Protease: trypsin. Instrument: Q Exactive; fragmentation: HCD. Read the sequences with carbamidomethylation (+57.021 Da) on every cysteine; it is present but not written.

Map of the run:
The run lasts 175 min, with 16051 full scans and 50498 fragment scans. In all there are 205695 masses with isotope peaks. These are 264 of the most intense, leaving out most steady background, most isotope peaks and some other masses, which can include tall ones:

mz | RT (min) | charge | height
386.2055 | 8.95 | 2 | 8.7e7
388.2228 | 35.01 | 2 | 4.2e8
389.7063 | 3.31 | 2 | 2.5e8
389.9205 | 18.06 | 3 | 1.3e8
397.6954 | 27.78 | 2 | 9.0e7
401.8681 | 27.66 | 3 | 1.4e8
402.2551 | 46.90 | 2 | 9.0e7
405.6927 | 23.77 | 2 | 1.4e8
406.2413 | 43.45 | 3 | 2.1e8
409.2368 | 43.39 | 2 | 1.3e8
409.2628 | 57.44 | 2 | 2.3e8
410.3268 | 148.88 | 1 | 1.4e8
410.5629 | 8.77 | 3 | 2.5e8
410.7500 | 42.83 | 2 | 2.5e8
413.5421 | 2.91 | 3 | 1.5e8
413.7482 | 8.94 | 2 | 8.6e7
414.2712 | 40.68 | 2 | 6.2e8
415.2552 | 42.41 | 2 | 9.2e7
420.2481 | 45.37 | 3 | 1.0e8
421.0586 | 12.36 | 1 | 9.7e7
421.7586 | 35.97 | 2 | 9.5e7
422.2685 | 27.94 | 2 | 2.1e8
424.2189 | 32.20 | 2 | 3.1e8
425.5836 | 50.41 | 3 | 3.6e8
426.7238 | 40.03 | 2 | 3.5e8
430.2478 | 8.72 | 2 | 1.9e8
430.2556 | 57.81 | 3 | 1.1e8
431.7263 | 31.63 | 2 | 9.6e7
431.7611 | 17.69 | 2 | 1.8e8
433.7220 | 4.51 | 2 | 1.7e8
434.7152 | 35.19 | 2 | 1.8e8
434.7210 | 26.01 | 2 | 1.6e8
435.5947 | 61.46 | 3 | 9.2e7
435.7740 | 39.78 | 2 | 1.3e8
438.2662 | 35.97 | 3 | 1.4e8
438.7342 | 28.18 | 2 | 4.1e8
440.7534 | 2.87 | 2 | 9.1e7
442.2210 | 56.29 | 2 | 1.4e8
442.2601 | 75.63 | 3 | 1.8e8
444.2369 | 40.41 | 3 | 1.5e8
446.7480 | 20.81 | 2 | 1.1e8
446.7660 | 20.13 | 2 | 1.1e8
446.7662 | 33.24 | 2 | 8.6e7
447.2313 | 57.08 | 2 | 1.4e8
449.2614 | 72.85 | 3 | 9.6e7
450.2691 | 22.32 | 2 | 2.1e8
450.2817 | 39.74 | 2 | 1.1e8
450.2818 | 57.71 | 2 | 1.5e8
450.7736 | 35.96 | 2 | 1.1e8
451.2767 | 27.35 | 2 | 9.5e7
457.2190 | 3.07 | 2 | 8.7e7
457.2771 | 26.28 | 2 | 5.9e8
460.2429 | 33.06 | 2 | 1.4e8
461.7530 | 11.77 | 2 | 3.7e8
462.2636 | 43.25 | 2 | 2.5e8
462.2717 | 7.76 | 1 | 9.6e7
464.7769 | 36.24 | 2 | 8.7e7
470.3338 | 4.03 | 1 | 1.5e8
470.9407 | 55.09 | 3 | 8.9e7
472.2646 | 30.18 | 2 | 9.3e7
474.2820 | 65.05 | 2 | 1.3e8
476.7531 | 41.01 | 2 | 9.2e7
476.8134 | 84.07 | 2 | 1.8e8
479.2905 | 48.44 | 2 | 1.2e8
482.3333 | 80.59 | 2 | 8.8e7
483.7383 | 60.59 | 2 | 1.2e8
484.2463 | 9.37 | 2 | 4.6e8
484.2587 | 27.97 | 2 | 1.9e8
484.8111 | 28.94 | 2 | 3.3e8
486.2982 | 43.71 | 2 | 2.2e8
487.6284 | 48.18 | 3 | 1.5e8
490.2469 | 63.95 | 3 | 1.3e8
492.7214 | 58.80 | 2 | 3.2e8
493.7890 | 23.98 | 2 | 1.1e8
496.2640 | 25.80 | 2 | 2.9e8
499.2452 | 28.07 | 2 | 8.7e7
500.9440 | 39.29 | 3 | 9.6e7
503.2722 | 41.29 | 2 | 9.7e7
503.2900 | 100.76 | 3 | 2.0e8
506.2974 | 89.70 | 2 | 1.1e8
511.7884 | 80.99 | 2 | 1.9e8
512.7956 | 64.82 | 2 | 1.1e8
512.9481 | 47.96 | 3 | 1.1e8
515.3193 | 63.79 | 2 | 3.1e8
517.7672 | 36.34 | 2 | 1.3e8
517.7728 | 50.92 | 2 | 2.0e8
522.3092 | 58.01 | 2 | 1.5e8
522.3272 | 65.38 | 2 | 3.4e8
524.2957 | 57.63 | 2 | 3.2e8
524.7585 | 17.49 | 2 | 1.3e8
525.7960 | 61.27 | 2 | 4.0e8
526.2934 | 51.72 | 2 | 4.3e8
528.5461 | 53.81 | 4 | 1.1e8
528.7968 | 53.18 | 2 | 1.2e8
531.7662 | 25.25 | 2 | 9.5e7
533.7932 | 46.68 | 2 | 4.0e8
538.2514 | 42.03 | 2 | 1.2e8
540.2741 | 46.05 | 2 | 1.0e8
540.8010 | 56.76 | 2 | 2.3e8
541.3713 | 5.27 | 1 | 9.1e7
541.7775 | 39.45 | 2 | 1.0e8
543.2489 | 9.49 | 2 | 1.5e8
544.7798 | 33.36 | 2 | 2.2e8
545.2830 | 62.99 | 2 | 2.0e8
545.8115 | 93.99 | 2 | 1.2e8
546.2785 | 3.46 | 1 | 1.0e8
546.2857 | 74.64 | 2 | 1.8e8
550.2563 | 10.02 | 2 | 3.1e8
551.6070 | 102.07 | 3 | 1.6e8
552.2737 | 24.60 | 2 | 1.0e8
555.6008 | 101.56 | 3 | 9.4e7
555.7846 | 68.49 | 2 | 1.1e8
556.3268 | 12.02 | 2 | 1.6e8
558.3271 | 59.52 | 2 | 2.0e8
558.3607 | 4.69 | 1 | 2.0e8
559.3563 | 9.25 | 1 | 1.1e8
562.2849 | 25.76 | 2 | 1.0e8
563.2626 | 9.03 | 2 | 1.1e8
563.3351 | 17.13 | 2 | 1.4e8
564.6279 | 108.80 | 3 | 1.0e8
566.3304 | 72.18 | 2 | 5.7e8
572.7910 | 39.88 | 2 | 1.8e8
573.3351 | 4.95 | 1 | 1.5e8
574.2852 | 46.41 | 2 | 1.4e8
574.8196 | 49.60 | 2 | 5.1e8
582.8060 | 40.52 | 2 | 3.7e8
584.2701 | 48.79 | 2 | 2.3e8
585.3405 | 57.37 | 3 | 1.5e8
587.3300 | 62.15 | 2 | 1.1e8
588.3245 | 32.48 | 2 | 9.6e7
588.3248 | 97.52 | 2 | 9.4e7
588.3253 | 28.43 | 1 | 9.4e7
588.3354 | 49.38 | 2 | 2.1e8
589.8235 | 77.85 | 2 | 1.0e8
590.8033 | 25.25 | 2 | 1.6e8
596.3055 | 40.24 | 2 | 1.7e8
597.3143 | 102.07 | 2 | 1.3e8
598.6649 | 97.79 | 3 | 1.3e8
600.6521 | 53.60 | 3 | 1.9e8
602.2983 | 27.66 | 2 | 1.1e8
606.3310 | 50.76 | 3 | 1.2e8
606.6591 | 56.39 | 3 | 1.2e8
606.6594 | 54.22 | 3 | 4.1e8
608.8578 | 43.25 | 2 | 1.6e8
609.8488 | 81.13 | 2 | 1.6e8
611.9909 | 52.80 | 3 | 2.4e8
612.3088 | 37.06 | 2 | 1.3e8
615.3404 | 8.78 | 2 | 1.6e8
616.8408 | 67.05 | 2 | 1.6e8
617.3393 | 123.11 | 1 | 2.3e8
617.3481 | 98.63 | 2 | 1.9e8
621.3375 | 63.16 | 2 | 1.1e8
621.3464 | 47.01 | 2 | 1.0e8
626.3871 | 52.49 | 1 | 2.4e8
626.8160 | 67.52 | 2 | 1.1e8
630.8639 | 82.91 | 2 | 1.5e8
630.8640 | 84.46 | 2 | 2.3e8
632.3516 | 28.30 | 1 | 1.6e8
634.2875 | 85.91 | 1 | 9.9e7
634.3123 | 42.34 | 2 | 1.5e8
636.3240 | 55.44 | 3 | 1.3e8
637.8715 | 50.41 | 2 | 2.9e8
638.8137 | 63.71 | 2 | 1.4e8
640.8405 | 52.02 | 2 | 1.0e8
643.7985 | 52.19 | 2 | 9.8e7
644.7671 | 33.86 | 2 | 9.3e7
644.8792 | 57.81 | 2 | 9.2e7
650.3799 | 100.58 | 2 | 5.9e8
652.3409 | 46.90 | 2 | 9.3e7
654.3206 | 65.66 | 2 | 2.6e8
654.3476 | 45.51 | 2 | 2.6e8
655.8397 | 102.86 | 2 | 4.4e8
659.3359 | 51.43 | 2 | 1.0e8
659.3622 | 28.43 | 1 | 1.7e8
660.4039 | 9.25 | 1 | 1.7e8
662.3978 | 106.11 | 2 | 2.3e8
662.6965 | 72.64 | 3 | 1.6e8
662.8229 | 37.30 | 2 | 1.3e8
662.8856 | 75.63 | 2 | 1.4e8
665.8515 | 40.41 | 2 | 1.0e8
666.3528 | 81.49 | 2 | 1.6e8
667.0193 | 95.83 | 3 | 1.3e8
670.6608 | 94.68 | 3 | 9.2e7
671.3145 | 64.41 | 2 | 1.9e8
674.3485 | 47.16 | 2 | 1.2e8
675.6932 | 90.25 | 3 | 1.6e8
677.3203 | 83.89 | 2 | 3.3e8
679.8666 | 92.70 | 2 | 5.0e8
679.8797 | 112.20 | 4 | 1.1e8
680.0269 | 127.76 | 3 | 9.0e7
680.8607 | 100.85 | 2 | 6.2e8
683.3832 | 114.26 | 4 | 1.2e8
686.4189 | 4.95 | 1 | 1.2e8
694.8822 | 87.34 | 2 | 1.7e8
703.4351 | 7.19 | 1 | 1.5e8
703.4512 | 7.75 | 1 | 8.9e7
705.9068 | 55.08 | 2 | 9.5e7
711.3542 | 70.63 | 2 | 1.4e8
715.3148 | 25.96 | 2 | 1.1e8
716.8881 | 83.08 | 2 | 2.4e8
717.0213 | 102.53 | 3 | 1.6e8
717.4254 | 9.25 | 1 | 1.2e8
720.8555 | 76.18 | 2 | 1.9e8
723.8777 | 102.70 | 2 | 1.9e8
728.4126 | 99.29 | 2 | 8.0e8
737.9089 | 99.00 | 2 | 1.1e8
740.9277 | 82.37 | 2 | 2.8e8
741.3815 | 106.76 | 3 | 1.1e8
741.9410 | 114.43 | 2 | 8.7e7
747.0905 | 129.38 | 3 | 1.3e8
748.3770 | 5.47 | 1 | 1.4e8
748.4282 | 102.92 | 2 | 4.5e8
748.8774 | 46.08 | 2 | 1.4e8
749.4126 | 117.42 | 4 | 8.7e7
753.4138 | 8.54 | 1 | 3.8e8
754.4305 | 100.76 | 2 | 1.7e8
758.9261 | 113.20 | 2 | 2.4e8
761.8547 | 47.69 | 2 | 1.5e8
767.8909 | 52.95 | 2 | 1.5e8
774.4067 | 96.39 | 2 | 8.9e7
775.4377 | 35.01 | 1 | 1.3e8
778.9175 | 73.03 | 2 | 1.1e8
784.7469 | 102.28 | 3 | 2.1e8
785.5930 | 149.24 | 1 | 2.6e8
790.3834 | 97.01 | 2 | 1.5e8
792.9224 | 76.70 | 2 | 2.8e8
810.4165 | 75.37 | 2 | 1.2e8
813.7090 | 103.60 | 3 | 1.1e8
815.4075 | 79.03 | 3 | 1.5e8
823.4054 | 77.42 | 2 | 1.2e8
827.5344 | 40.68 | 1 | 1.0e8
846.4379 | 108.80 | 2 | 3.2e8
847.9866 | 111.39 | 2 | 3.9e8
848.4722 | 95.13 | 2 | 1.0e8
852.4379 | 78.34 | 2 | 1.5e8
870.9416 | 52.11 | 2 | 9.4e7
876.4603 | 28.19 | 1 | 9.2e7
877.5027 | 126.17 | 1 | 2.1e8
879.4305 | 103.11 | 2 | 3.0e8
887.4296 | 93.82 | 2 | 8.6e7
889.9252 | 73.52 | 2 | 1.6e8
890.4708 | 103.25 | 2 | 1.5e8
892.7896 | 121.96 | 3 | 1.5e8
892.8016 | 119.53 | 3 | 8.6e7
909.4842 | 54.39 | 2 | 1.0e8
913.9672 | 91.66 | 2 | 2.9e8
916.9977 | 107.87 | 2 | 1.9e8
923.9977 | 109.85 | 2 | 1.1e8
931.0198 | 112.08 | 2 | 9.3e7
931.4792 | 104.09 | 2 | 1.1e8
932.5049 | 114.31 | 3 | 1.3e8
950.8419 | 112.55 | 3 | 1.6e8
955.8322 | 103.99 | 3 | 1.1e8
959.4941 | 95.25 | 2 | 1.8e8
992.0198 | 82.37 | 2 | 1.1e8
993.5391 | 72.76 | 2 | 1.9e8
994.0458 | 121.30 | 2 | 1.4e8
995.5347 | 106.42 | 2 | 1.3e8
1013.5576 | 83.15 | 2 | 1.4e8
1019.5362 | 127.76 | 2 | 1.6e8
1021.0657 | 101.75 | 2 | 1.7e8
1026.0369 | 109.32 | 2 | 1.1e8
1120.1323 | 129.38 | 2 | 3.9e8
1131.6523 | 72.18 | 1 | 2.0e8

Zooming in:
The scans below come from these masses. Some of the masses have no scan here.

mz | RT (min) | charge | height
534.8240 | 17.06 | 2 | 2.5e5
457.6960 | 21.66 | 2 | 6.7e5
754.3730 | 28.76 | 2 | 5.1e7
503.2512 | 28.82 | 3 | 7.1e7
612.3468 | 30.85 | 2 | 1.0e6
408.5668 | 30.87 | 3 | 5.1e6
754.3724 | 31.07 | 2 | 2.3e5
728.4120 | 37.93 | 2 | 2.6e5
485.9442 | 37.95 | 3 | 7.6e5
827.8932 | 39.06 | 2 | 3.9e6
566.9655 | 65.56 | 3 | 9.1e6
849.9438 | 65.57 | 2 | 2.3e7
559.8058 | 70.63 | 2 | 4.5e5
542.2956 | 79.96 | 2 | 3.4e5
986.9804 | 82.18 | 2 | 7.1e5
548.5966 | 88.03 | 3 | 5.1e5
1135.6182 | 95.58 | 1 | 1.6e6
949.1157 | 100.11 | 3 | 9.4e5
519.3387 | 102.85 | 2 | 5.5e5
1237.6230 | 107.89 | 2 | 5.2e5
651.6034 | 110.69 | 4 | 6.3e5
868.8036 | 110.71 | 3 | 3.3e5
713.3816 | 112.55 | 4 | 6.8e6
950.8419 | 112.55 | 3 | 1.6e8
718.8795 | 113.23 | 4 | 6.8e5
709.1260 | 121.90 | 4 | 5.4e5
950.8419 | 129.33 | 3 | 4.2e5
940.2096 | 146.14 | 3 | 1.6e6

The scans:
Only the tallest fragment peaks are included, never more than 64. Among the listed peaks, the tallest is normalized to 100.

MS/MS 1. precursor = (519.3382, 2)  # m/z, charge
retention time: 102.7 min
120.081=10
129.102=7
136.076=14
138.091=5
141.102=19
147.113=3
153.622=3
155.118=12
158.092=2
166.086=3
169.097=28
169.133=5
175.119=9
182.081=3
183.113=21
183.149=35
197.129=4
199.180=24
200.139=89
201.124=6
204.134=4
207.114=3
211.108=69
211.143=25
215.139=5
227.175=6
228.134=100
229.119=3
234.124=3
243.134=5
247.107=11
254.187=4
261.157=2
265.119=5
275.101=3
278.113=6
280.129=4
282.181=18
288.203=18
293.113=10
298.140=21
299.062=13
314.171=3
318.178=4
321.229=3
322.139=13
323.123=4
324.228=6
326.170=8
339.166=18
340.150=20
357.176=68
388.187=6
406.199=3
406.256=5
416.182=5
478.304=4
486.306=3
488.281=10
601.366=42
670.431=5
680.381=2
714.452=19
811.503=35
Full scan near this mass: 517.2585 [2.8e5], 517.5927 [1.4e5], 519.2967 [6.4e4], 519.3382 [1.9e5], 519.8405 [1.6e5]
Possible peptides:
1) IIPLLAELR 99%
Peak labels:
mz,ion
158.092,y1-NH3
175.119,y1
199.180,a2
227.175,b2
288.203,y2
324.228,b3
406.256,y7²⁺
488.281,y4
601.366,y5
714.452,y6
811.503,y7

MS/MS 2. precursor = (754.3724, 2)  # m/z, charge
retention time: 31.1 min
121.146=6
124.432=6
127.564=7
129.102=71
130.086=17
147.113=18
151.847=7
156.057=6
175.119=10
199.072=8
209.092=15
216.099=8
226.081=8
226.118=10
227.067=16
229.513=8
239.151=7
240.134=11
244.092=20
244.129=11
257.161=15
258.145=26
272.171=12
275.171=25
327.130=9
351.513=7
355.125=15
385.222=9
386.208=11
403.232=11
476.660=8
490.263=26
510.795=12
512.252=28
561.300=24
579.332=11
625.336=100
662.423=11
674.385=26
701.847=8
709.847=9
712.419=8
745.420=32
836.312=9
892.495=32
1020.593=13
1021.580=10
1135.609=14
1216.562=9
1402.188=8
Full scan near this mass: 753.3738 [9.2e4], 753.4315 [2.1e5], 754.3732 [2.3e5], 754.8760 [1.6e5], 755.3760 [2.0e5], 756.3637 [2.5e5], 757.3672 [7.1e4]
Possible peptides:
1) EDQDKFALASQQK 99%
Peak labels:
mz,ion
129.102,y1-H2O
130.086,y1-NH3
147.113,y1
216.099,int. SQ
227.067,b2-H2O
244.092,int. DQ
244.129,int. DK
257.161,y2-H2O
258.145,y2-NH3
275.171,y2
355.125,b3-H2O
385.222,y3-H2O
386.208,y3-NH3
403.232,y3
490.263,y4
510.795,y9²⁺
561.300,y5
674.385,y6
745.420,y7
892.495,y8
1020.593,y9
1135.609,y10
1216.562,b11-NH3

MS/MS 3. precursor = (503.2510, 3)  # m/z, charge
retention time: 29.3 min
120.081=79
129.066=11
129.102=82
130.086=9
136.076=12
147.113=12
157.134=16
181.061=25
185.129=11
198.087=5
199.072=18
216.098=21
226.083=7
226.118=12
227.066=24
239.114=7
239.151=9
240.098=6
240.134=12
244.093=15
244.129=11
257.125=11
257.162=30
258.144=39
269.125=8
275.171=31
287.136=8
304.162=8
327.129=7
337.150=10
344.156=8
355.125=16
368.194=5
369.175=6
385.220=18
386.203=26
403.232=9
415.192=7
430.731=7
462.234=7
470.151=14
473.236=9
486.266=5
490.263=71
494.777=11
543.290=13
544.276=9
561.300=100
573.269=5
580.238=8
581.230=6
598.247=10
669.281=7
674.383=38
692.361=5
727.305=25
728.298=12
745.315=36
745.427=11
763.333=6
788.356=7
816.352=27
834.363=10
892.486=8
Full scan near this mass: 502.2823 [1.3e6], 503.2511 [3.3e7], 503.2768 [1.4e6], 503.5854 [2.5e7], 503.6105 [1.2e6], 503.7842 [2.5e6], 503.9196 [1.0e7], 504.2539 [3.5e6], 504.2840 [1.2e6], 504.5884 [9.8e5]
The same neutral mass as scan 2, in a different charge state, but 2 min earlier. The peaks in common include that scan's y1, y2, y3, y4, y5, y6, y7 and y8.
Possible peptides:
1) EDQDKFALASQQK 99%
Peak labels:
mz,ion
120.081,imm(F)
129.102,y1-H2O
130.086,y1-NH3
147.113,y1
157.134,int. AL-CO
185.129,int. AL
198.087,int. SQ-H2O
216.098,int. SQ
227.066,b2-H2O
244.093,int. DQ
244.129,int. DK
257.125,int. QQ
257.162,y2-H2O
258.144,y2-NH3
269.125,int. ASQ-H2O
275.171,y2
287.136,int. ASQ
344.156,int. SQQ
355.125,b3-H2O
385.220,y3-H2O
386.203,y3-NH3
403.232,y3
415.192,int. ASQQ
462.234,int. DKFA
470.151,b4-H2O
473.236,y4-NH3
490.263,y4
543.290,y5-H2O
544.276,y5-NH3
561.300,y5
598.247,b5-H2O
674.383,y6
745.315,b6-H2O
745.427,y7
763.333,b6
816.352,b7-H2O
834.363,b7
892.486,y8

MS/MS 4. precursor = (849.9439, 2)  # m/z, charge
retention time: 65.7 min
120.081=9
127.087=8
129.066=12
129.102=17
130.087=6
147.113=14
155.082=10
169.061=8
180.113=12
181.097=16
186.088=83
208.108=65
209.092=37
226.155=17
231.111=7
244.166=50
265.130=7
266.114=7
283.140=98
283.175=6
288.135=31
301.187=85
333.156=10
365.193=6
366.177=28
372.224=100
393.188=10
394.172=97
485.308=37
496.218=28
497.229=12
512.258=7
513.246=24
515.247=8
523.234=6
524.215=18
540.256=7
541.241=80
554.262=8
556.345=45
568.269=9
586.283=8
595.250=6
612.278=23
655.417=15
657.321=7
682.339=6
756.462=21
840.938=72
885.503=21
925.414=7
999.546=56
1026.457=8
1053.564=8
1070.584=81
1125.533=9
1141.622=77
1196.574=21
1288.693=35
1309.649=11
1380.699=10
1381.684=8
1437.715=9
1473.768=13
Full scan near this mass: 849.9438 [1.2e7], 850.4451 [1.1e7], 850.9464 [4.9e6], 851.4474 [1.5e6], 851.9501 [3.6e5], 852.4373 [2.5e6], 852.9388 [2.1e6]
Possible peptides:
1) QPGQFAANETVAIAGPK 99%
Peak labels:
mz,ion
120.081,imm(F)
127.087,int. PG-CO
129.066,int. AG
129.102,y1-H2O
130.087,y1-NH3
147.113,y1
155.082,int. PG
186.088,int. GQ
208.108,b2-H2O
209.092,b2-NH3
226.155,y2-H2O
244.166,y2
265.130,b3-H2O
266.114,b3-NH3
283.140,b3
283.175,y3-H2O
301.187,y3
333.156,int. GQF
372.224,y4
393.188,b4-H2O
394.172,b4-NH3
485.308,y5
540.256,b5-H2O
541.241,b5-NH3
556.345,y6
612.278,b6-NH3
655.417,y7
756.462,y8
840.938,p-H2O²⁺
885.503,y9
925.414,b9-H2O
999.546,y10
1026.457,b10-H2O
1053.564,y11-NH3
1070.584,y11
1125.533,b11-H2O
1141.622,y12
1196.574,b12-H2O
1288.693,y13
1309.649,b13-H2O
1380.699,b14-H2O
1381.684,b14-NH3
1437.715,b15-H2O
1473.768,y15

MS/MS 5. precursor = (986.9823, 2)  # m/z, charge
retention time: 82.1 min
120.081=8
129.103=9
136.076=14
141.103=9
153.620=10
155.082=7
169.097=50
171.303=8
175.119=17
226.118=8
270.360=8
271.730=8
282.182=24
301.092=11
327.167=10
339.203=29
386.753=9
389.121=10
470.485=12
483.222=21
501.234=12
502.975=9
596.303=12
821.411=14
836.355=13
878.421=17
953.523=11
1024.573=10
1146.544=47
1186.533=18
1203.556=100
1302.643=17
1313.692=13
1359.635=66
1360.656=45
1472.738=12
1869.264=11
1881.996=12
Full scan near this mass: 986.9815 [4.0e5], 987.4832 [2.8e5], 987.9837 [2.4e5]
Possible peptides:
1) SSGTPAIGVGPGNGPCFIER 90%
Peak labels:
mz,ion
120.081,imm(F)
141.103,int. PA-CO
155.082,int. GP
169.097,int. PA
175.119,y1
282.182,int. PAI
327.167,int. GTPA
339.203,int. PAIG
483.222,b6-H2O
501.234,b6
596.303,b7-H2O
821.411,y6
878.421,y7
1146.544,y10
1186.533,y11-NH3
1203.556,y11
1302.643,y12
1359.635,y13
1472.738,y14

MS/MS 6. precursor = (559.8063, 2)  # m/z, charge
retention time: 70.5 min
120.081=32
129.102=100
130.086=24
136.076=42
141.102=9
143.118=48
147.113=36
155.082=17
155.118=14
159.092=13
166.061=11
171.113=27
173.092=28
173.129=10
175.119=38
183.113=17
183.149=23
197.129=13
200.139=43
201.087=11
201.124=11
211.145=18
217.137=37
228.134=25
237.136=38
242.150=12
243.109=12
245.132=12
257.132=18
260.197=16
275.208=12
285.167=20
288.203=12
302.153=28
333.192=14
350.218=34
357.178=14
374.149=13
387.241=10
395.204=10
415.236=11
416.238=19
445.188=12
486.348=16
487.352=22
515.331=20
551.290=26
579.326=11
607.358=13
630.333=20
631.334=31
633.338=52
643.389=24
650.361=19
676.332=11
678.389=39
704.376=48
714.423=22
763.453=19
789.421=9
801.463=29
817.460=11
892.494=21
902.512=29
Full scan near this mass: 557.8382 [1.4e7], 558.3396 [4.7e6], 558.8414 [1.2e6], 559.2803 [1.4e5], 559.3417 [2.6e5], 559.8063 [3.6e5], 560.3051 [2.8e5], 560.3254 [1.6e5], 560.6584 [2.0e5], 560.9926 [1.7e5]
Possible peptides:
1) GIMLAGGGAMLK 99%
Peak labels:
mz,ion
129.102,y1-H2O
130.086,y1-NH3
143.118,a2
147.113,y1
171.113,b2
242.150,int. LAG
243.109,int. AGGG
260.197,y2
302.153,b3
387.241,a4
415.236,b4
551.290,p-NH3²⁺
633.338,y7
704.376,y8
817.460,y9

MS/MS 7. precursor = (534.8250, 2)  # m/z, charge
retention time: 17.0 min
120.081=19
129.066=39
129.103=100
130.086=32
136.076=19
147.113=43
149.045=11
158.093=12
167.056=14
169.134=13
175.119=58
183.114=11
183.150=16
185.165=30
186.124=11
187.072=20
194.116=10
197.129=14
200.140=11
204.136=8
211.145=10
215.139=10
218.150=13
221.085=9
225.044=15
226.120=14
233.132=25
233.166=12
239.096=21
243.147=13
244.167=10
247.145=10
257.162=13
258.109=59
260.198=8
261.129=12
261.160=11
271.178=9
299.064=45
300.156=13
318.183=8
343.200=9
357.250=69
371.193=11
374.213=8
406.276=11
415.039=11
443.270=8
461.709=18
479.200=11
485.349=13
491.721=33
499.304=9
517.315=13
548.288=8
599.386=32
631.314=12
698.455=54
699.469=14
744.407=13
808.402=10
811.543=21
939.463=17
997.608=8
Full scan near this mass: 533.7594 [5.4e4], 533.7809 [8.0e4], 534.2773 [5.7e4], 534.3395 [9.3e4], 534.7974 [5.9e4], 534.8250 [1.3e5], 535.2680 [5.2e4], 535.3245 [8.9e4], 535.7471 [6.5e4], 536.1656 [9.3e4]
Possible peptides:
1) AGEIVNKPIK 99%
Peak labels:
mz,ion
129.066,b2
129.103,y1-H2O
130.086,y1-NH3
147.113,y1
258.109,b3
260.198,y2
300.156,int. GEI
343.200,a4
357.250,y3
371.193,b4
406.276,y7²⁺
485.349,y4
499.304,y9²⁺
599.386,y5
698.455,y6
811.543,y7
997.608,y9

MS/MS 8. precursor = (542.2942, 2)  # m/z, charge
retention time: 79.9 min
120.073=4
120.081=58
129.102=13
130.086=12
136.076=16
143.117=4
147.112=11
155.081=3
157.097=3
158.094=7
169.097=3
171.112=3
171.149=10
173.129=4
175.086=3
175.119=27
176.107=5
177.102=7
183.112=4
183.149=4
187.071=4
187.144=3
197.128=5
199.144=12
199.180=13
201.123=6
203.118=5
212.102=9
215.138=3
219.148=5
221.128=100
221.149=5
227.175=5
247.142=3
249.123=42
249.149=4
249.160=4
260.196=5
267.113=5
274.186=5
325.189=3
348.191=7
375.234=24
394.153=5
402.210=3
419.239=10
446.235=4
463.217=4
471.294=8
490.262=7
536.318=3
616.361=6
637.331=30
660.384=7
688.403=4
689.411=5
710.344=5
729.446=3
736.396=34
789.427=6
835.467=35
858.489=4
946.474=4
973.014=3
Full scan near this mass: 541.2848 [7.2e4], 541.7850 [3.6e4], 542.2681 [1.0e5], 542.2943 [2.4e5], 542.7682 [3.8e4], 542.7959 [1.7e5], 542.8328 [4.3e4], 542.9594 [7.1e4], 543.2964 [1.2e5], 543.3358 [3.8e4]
Possible peptides:
1) TFVVFDTVR 99%
Peak labels:
mz,ion
120.081,imm(F)
158.094,y1-NH3
171.149,int. VV-CO
173.129,int. TV-CO
175.119,y1
183.112,int. TV-H2O
199.144,int. VV
201.123,int. TV
219.148,int. FV-CO
221.128,a2
247.142,int. FV
249.123,b2
274.186,y2
348.191,b3
375.234,y3
463.217,int. VFDT
490.262,y4
637.331,y5
736.396,y6
835.467,y7

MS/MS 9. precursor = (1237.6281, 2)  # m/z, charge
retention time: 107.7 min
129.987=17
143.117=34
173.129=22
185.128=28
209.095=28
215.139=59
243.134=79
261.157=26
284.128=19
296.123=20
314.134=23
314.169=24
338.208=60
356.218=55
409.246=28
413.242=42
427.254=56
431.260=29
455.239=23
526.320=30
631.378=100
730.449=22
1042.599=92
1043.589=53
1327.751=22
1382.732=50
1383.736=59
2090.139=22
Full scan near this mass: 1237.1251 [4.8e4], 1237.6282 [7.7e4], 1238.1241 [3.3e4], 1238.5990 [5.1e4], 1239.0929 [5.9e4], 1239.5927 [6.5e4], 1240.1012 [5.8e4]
Possible peptides:
1) EIIAVTDSFDPENPTNVSLGLNK isolated at M+1 90%
Peak labels:
mz,ion
185.128,int. IA
215.139,a2
243.134,b2
261.157,y2
338.208,b3-H2O
356.218,b3
409.246,b4-H2O
427.254,b4
431.260,y4
526.320,b5
631.378,y6
730.449,y7
1042.599,y10
1382.732,y13
1383.736,y13 M+1

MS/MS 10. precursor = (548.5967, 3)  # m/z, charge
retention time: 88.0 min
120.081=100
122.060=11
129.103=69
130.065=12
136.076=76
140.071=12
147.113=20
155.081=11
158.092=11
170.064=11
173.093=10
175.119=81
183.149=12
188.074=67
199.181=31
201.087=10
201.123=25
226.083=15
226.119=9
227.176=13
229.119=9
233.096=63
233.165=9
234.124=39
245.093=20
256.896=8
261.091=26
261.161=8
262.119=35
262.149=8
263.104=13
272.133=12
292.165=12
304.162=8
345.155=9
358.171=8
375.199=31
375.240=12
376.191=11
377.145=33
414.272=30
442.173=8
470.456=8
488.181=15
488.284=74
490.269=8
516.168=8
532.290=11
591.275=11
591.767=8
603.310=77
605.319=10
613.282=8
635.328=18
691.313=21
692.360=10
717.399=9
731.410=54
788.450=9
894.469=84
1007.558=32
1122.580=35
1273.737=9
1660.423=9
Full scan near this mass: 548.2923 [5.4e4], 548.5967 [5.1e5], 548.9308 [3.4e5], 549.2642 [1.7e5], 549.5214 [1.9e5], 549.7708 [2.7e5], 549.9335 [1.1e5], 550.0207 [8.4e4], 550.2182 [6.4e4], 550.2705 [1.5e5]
Possible peptides:
1) MENFDIYKDIAER 99%
Peak labels:
mz,ion
120.081,imm(F)
136.076,imm(Y)
158.092,y1-NH3
173.093,int. AE-CO
175.119,y1
201.087,int. AE
201.123,int. DI-CO
229.119,int. DI
233.096,a2
234.124,int. NF-CO
261.091,b2
262.119,int. NF
263.104,int. FD
292.165,int. YK
304.162,y2
358.171,y3-NH3
375.199,y3
377.145,int. NFD
488.284,y4
603.310,y5
635.328,y10²⁺
731.410,y6
894.469,y7
1007.558,y8
1122.580,y9

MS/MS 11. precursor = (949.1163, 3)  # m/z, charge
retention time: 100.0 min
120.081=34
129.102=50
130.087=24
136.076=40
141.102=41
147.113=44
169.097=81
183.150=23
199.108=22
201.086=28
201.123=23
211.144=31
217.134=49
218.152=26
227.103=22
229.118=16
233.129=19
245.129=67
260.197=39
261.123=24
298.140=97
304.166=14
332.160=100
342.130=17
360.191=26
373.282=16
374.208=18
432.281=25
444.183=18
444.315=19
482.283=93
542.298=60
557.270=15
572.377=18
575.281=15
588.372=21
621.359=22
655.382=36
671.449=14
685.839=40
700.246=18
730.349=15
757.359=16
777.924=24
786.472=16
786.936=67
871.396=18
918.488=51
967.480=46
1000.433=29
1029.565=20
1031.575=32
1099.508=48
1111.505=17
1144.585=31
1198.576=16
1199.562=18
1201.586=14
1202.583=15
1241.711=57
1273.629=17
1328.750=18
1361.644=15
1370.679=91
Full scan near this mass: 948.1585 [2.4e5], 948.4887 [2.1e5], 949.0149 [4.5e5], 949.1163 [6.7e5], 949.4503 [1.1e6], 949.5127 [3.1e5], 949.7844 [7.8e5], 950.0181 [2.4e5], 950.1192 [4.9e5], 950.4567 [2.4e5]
Possible peptides:
1) EAFGGIEAASSSAPAEPEDNEDVQAIIK 90%
Peak labels:
mz,ion
120.081,imm(F)
129.102,y1-H2O
130.087,y1-NH3
147.113,y1
201.086,b2
260.197,y2
298.140,int. PAE
342.130,int. PED
373.282,y3
444.183,b5-H2O
444.315,y4
557.270,b6-H2O
572.377,y5
575.281,b6
671.449,y6
685.839,y12²⁺
700.246,int. PEDNED
757.359,b8-H2O
786.472,y7
1029.565,y9
1144.585,y10
1273.629,y11
1370.679,y12

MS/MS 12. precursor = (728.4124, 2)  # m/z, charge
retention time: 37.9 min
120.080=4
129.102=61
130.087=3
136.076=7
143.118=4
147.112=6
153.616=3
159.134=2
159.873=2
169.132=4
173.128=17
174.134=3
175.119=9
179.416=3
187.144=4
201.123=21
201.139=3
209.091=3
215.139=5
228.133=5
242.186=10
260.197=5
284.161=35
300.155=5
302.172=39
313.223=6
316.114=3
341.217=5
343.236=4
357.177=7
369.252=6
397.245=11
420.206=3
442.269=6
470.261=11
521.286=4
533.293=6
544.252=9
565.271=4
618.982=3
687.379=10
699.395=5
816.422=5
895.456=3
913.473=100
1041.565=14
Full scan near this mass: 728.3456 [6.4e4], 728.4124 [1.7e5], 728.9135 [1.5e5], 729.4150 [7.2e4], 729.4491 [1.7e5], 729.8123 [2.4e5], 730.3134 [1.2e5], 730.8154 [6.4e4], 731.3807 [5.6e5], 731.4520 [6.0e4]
Possible peptides:
1) SLTLKPEGTSPAVR 99%
Peak labels:
mz,ion
173.128,a2
174.134,a2 M+1
175.119,y1
187.144,int. LT-CO
201.123,b2
215.139,int. LT
242.186,int. LK
284.161,b3-H2O
302.172,b3
343.236,int. TLK
357.177,int. TSPA
397.245,b4-H2O
521.286,y10²⁺
687.379,y7
816.422,y8
895.456,y9-H2O
913.473,y9
1041.565,y10

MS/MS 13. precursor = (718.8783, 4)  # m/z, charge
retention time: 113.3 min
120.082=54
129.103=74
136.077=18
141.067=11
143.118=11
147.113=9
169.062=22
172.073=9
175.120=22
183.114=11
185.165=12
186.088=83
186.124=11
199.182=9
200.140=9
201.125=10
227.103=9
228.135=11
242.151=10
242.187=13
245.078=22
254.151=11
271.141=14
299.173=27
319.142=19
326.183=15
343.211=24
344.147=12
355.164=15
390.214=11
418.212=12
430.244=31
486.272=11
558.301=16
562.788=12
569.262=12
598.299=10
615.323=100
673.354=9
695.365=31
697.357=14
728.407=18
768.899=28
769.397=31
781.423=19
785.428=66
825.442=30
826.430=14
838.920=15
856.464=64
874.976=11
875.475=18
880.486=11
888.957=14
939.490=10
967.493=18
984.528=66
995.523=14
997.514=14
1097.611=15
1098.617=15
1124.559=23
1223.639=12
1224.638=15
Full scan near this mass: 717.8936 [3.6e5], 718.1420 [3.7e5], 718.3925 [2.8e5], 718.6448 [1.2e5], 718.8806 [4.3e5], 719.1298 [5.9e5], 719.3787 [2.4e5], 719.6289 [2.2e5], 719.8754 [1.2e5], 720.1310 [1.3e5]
Possible peptides: none found

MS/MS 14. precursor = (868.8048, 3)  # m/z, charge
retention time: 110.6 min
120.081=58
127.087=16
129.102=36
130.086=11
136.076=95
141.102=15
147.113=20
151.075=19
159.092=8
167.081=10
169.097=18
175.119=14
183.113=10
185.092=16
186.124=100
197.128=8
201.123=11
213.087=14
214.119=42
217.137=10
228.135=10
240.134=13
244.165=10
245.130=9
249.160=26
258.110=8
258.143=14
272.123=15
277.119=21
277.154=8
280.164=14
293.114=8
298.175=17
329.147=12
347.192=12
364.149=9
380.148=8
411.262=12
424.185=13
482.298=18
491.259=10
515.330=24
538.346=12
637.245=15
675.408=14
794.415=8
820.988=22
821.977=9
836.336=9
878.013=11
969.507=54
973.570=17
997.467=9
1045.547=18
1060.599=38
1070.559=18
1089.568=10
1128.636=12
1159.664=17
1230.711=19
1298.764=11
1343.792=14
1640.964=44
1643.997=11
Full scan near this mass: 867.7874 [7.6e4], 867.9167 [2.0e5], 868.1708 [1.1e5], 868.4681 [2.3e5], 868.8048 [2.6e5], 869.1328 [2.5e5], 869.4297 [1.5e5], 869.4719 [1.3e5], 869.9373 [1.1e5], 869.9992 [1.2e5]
Possible peptides:
1) NVDSYEAAIPSLLAVSAVQHHLIR isolated at M+1 90%
Peak labels:
mz,ion
136.076,imm(Y)
175.119,y1
186.124,a2
214.119,b2
240.134,int. AVS-H2O
258.143,int. AVS
272.123,int. EAA
280.164,int. IPS-H2O
298.175,int. IPS
329.147,b3
364.149,int. YEA
380.148,int. SYE
411.262,int. IPSL
482.298,int. PSLLA
538.346,y4
675.408,y5
820.988,y15²⁺
973.570,y8
1060.599,y9
1159.664,y10
1230.711,y11
1343.792,y12
1640.964,y15

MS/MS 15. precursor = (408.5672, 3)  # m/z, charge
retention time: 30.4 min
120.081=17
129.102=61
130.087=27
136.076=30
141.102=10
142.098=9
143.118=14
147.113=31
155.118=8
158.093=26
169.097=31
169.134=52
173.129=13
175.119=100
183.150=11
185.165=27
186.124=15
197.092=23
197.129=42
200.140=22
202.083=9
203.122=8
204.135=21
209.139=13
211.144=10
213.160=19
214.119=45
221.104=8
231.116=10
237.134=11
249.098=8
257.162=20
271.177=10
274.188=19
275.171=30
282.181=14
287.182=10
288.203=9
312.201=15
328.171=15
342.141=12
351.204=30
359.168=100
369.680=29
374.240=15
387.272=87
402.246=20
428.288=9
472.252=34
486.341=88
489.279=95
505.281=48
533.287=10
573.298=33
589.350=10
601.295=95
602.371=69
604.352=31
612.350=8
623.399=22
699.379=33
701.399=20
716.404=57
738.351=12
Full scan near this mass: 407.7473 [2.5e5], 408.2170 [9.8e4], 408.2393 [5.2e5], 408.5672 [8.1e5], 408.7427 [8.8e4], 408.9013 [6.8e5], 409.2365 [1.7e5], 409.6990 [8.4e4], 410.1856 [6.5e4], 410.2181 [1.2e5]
Possible peptides:
1) RSDIEHVLVR 99%
Peak labels:
mz,ion
158.093,y1-NH3
175.119,y1
257.162,y2-NH3
274.188,y2
312.201,y5²⁺
342.141,b3-NH3
359.168,b3
369.680,b6²⁺
387.272,y3
472.252,b4
486.341,y4
573.298,a5
601.295,b5
612.350,p²⁺
623.399,y5
738.351,b6

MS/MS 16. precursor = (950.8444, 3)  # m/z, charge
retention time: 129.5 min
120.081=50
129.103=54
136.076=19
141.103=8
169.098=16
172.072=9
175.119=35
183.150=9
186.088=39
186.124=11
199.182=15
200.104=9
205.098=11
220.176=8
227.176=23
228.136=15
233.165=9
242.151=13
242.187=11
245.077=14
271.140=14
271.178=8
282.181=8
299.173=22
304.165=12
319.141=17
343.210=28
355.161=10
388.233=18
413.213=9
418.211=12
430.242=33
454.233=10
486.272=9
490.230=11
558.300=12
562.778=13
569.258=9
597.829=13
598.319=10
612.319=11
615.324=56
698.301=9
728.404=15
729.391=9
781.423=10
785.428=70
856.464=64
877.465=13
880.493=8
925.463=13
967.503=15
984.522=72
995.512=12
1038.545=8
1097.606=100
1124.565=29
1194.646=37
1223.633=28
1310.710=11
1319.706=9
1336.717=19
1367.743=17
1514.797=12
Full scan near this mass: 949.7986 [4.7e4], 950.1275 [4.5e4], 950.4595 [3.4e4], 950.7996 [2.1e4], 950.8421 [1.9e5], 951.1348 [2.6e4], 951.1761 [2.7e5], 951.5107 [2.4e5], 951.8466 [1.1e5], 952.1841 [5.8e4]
Possible peptides:
1) ANVKPEQIDEVIFGNVIQAGLGQSPAR 99%
Peak labels:
mz,ion
120.081,imm(F)
141.103,int. PA-CO
169.098,int. PA
172.072,int. GN
175.119,y1
186.088,b2
200.104,int. QA
205.098,int. FG
228.136,int. GLG
242.151,int. QI
245.077,int. DE
271.140,y5-NH3²⁺
299.173,int. LGQ
319.141,int. FGN
343.210,y3
355.161,int. PEQ
413.213,y4-NH3
418.211,int. FGNV
430.242,y4
558.300,y5
562.778,b10²⁺
612.319,b11²⁺
615.324,y6
728.404,y7
785.428,y8
856.464,y9
877.465,b16²⁺
880.493,b8
967.503,y10-NH3
984.522,y10
995.512,b9
1097.606,y11
1124.565,b10
1223.633,b11
1310.710,y13
1319.706,b12-NH3
1336.717,b12
1367.743,y14
1514.797,y15

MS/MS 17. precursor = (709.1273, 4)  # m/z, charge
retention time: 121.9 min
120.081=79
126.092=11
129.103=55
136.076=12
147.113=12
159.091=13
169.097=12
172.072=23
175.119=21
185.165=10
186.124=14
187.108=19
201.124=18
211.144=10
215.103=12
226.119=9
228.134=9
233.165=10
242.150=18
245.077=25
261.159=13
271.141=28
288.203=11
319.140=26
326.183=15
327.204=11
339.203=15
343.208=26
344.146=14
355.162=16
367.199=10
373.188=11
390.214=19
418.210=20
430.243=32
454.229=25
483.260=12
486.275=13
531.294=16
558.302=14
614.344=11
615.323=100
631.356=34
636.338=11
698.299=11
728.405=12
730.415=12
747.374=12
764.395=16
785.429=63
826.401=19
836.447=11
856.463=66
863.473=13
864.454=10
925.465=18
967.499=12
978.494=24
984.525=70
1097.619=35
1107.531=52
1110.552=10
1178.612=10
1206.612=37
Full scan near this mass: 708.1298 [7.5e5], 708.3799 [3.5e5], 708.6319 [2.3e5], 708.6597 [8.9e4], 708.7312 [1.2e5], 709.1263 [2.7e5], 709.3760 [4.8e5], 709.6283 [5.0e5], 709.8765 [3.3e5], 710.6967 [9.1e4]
Relative to scan 16, this peptide measures about 17.03 Da lighter. Recurring here: scan 16's y4, y5, y6, y7, y8, y9, y10 and y11. Moved by the same mass: that scan's b8 to 863.473, b9 to 978.494, b10 to 1107.531, b11 to 1206.612.
Possible peptides:
1) AN(-nh3)VKPEQIDEVIFGNVIQAGLGQSPAR 60%
2) ANVKPEQ(-nh3)IDEVIFGNVIQAGLGQSPAR 5%
Same sequence; the site is what is uncertain.
Peak labels, taking the likeliest candidate:
mz,ion
120.081,imm(F)
169.097,int. PA
172.072,int. GN
175.119,y1
228.134,int. GLG
233.165,int. IF-CO
242.150,int. QI
245.077,int. DE
261.159,int. IF
271.141,y5-NH3²⁺
319.140,int. FGN
326.183,y3-NH3
327.204,int. NVI
343.208,y3
344.146,int. DEV
355.162,int. PEQ
418.210,int. FGNV
430.243,y4
483.260,int. KPEQ
558.302,y5
615.323,y6
728.405,y7
785.429,y8
856.463,y9
863.473,b8
967.499,y10-NH3
978.494,b9
984.525,y10
1097.619,y11
1107.531,b10
1178.612,a11
1206.612,b11

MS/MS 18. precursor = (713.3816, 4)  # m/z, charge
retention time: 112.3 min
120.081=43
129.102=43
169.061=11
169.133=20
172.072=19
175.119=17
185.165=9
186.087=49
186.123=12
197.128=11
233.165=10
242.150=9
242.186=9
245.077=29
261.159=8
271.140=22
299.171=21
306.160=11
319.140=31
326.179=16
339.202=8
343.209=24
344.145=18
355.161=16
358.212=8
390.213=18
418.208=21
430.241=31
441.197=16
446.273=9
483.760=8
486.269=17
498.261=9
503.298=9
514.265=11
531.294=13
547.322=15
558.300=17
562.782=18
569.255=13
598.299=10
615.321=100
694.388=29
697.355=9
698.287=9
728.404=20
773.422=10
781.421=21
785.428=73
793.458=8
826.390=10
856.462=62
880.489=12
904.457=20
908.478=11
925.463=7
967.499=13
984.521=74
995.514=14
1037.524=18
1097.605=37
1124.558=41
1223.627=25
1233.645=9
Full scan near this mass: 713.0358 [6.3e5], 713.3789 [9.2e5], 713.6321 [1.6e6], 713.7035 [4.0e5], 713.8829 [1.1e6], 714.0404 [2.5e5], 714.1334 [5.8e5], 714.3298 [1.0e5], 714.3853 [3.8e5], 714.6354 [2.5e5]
The same neutral mass as scan 16, at another charge, but 17 min earlier. Recurring here: that scan's y4, y5, y6, y7, y8, y9, y10 and y11.
Possible peptides:
1) ANVKPEQIDEVIFGNVIQAGLGQSPAR 99%
Peak labels:
mz,ion
120.081,imm(F)
169.061,b2-NH3
172.072,int. GN
175.119,y1
186.087,b2
233.165,int. IF-CO
242.150,int. QI
245.077,int. DE
261.159,int. IF
271.140,y5-NH3²⁺
299.171,int. LGQ
319.140,int. FGN
326.179,y3-NH3
343.209,y3
344.145,int. DEV
355.161,int. PEQ
418.208,int. FGNV
430.241,y4
483.760,y10-H2O²⁺
498.261,b9²⁺
558.300,y5
562.782,b10²⁺
598.299,y6-NH3
615.321,y6
728.404,y7
785.428,y8
856.462,y9
880.489,b8
967.499,y10-NH3
984.521,y10
995.514,b9
1097.605,y11
1124.558,b10
1223.627,b11

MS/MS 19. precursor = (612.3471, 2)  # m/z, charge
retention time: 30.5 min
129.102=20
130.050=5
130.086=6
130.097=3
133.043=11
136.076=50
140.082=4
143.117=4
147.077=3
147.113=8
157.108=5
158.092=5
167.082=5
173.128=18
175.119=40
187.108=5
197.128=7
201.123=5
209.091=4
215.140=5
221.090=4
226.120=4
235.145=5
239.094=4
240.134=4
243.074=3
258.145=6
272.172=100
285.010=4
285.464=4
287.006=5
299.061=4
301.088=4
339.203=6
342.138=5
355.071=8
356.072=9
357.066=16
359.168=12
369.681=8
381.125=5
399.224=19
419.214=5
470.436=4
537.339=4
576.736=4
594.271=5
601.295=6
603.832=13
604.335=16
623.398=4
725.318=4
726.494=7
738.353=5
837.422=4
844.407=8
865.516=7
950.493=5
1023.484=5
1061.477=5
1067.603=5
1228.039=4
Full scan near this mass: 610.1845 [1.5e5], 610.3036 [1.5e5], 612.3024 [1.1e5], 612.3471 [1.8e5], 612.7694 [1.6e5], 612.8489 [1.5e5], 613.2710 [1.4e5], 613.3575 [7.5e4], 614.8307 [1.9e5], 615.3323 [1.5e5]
Same neutral mass as scan 15, in a different charge state and at about the same time. The peaks in common include scan 15's b3, b5, b6, b6²⁺, y1 and y5.
Possible peptides:
1) RSDIEHVLVR 99%
Peak labels:
mz,ion
157.108,y1-H2O
158.092,y1-NH3
175.119,y1
342.138,b3-NH3
359.168,b3
369.681,b6²⁺
419.214,b7²⁺
601.295,b5
603.832,p-NH3²⁺
604.335,p-NH3²⁺ M+1
623.398,y5
738.353,b6
837.422,b7
865.516,y7

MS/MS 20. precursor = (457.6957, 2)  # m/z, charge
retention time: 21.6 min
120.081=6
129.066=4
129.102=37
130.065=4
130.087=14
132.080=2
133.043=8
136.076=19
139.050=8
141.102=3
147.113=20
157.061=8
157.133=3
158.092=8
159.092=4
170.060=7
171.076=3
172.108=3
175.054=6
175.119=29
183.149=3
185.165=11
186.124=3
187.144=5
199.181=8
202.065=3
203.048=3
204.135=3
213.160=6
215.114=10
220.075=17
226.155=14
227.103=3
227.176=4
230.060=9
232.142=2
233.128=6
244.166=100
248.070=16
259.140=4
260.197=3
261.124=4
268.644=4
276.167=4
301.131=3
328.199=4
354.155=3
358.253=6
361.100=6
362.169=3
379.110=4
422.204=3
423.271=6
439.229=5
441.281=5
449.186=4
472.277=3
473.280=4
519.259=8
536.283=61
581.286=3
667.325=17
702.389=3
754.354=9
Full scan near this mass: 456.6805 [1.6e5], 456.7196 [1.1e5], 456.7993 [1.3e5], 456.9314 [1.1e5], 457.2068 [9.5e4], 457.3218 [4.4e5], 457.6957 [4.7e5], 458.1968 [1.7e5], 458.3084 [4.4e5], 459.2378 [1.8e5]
Possible peptides:
1) CSMPYTR 99%
Peak labels:
mz,ion
133.043,a1
136.076,imm(Y)
158.092,y1-NH3
175.119,y1
220.075,a2
230.060,b2-H2O
248.070,b2
259.140,y2-NH3
268.644,y4²⁺
276.167,y2
361.100,b3-H2O
362.169,int. PYT
379.110,b3
422.204,y3-NH3
439.229,y3
449.186,p-NH3²⁺
519.259,y4-NH3
536.283,y4
667.325,y5
754.354,y6

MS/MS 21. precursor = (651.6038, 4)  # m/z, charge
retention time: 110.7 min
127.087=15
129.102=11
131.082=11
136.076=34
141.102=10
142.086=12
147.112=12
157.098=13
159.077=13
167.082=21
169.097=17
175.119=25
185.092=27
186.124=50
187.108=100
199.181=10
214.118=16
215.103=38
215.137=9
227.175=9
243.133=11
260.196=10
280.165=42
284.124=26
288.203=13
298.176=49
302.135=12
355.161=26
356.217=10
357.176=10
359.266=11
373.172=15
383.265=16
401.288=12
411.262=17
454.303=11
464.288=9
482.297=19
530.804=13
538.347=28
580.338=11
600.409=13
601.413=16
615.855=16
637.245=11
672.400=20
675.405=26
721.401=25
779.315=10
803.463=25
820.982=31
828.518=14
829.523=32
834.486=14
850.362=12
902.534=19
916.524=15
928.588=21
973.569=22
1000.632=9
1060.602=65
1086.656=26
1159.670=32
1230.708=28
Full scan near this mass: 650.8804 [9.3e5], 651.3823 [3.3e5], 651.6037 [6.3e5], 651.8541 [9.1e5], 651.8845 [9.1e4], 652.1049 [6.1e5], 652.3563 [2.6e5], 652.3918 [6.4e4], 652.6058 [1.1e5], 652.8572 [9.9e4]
Possible peptides:
1) NVDSYEAAIPSLLAVSAVQHHLIR 99%
Peak labels:
mz,ion
136.076,imm(Y)
175.119,y1
186.124,a2
214.118,b2
280.165,int. IPS-H2O
284.124,int. VDS-H2O
288.203,y2
298.176,int. IPS
302.135,int. VDS
401.288,y3
411.262,int. IPSL
482.297,int. PSLLA
530.804,y9²⁺
538.347,y4
580.338,y10²⁺
615.855,y11²⁺
672.400,y12²⁺
675.405,y5
779.315,b7
803.463,y6
820.982,y15²⁺
850.362,b8
902.534,y7
973.569,y8
1060.602,y9
1159.670,y10
1230.708,y11

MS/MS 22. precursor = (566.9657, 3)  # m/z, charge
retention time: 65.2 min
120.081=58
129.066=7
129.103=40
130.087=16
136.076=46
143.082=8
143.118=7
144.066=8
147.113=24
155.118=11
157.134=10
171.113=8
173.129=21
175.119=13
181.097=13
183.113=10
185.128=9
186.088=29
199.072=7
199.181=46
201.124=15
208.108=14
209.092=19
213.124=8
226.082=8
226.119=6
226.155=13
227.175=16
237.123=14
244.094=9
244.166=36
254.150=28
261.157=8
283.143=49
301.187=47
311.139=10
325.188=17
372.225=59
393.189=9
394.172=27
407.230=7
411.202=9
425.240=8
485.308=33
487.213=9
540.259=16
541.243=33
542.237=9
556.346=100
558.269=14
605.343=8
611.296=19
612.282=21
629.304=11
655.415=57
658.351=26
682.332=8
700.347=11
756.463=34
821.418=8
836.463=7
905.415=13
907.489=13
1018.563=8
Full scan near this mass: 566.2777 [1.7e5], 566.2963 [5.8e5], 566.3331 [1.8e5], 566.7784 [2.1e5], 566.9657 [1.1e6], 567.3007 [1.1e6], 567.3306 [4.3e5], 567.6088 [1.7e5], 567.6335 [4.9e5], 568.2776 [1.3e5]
The same neutral mass as scan 4, at another charge and at about the same time. Shared peaks include scan 4's y1, y2, y3, y4, y5, y6, y7 and y8.
Possible peptides:
1) QPGQFAANETVAIAGPK 99%
Peak labels:
mz,ion
120.081,imm(F)
129.066,int. AG
129.103,y1-H2O
130.087,y1-NH3
143.082,int. AA
143.118,int. VA-CO
147.113,y1
157.134,int. AI-CO
171.113,int. VA
173.129,int. TV-CO
183.113,int. TV-H2O
185.128,int. AI
186.088,int. GQ
201.124,int. TV
208.108,b2-H2O
209.092,b2-NH3
226.082,int. NE-H2O
226.119,b2
226.155,y2-H2O
244.094,int. NE
244.166,y2
283.143,b3
301.187,y3
372.225,y4
393.189,b4-H2O
394.172,b4-NH3
411.202,b4
485.308,y5
540.259,b5-H2O
541.243,b5-NH3
556.346,y6
558.269,b5
611.296,b6-H2O
612.282,b6-NH3
629.304,b6
655.415,y7
682.332,b7-H2O
700.347,b7
756.463,y8

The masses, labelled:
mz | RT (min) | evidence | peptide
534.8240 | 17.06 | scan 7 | AGEIVNKPIK
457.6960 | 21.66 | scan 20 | CSMPYTR
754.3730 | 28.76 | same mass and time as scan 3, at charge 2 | EDQDKFALASQQK
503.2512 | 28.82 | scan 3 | EDQDKFALASQQK
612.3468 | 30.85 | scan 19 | RSDIEHVLVR
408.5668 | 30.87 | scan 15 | RSDIEHVLVR
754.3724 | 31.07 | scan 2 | EDQDKFALASQQK
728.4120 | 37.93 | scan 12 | SLTLKPEGTSPAVR
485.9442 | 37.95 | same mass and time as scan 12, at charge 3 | SLTLKPEGTSPAVR
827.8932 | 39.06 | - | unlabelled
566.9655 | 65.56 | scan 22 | QPGQFAANETVAIAGPK
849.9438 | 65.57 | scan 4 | QPGQFAANETVAIAGPK
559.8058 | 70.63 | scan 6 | GIMLAGGGAMLK
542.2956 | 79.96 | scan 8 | TFVVFDTVR
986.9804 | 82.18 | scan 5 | SSGTPAIGVGPGNGPCFIER
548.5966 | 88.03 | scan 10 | MENFDIYKDIAER
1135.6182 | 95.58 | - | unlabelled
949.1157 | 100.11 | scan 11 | EAFGGIEAASSSAPAEPEDNEDVQAIIK
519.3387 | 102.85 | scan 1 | IIPLLAELR
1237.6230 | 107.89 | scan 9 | EIIAVTDSFDPENPTNVSLGLNK isolated at M+1
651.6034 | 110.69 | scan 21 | NVDSYEAAIPSLLAVSAVQHHLIR
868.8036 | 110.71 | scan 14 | NVDSYEAAIPSLLAVSAVQHHLIR isolated at M+1
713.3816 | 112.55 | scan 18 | ANVKPEQIDEVIFGNVIQAGLGQSPAR
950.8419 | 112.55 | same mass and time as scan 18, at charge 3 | ANVKPEQIDEVIFGNVIQAGLGQSPAR
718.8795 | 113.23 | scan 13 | unlabelled
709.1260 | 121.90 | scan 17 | AN(-nh3)VKPEQIDEVIFGNVIQAGLGQSPAR (uncertain)
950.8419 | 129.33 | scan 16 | ANVKPEQIDEVIFGNVIQAGLGQSPAR
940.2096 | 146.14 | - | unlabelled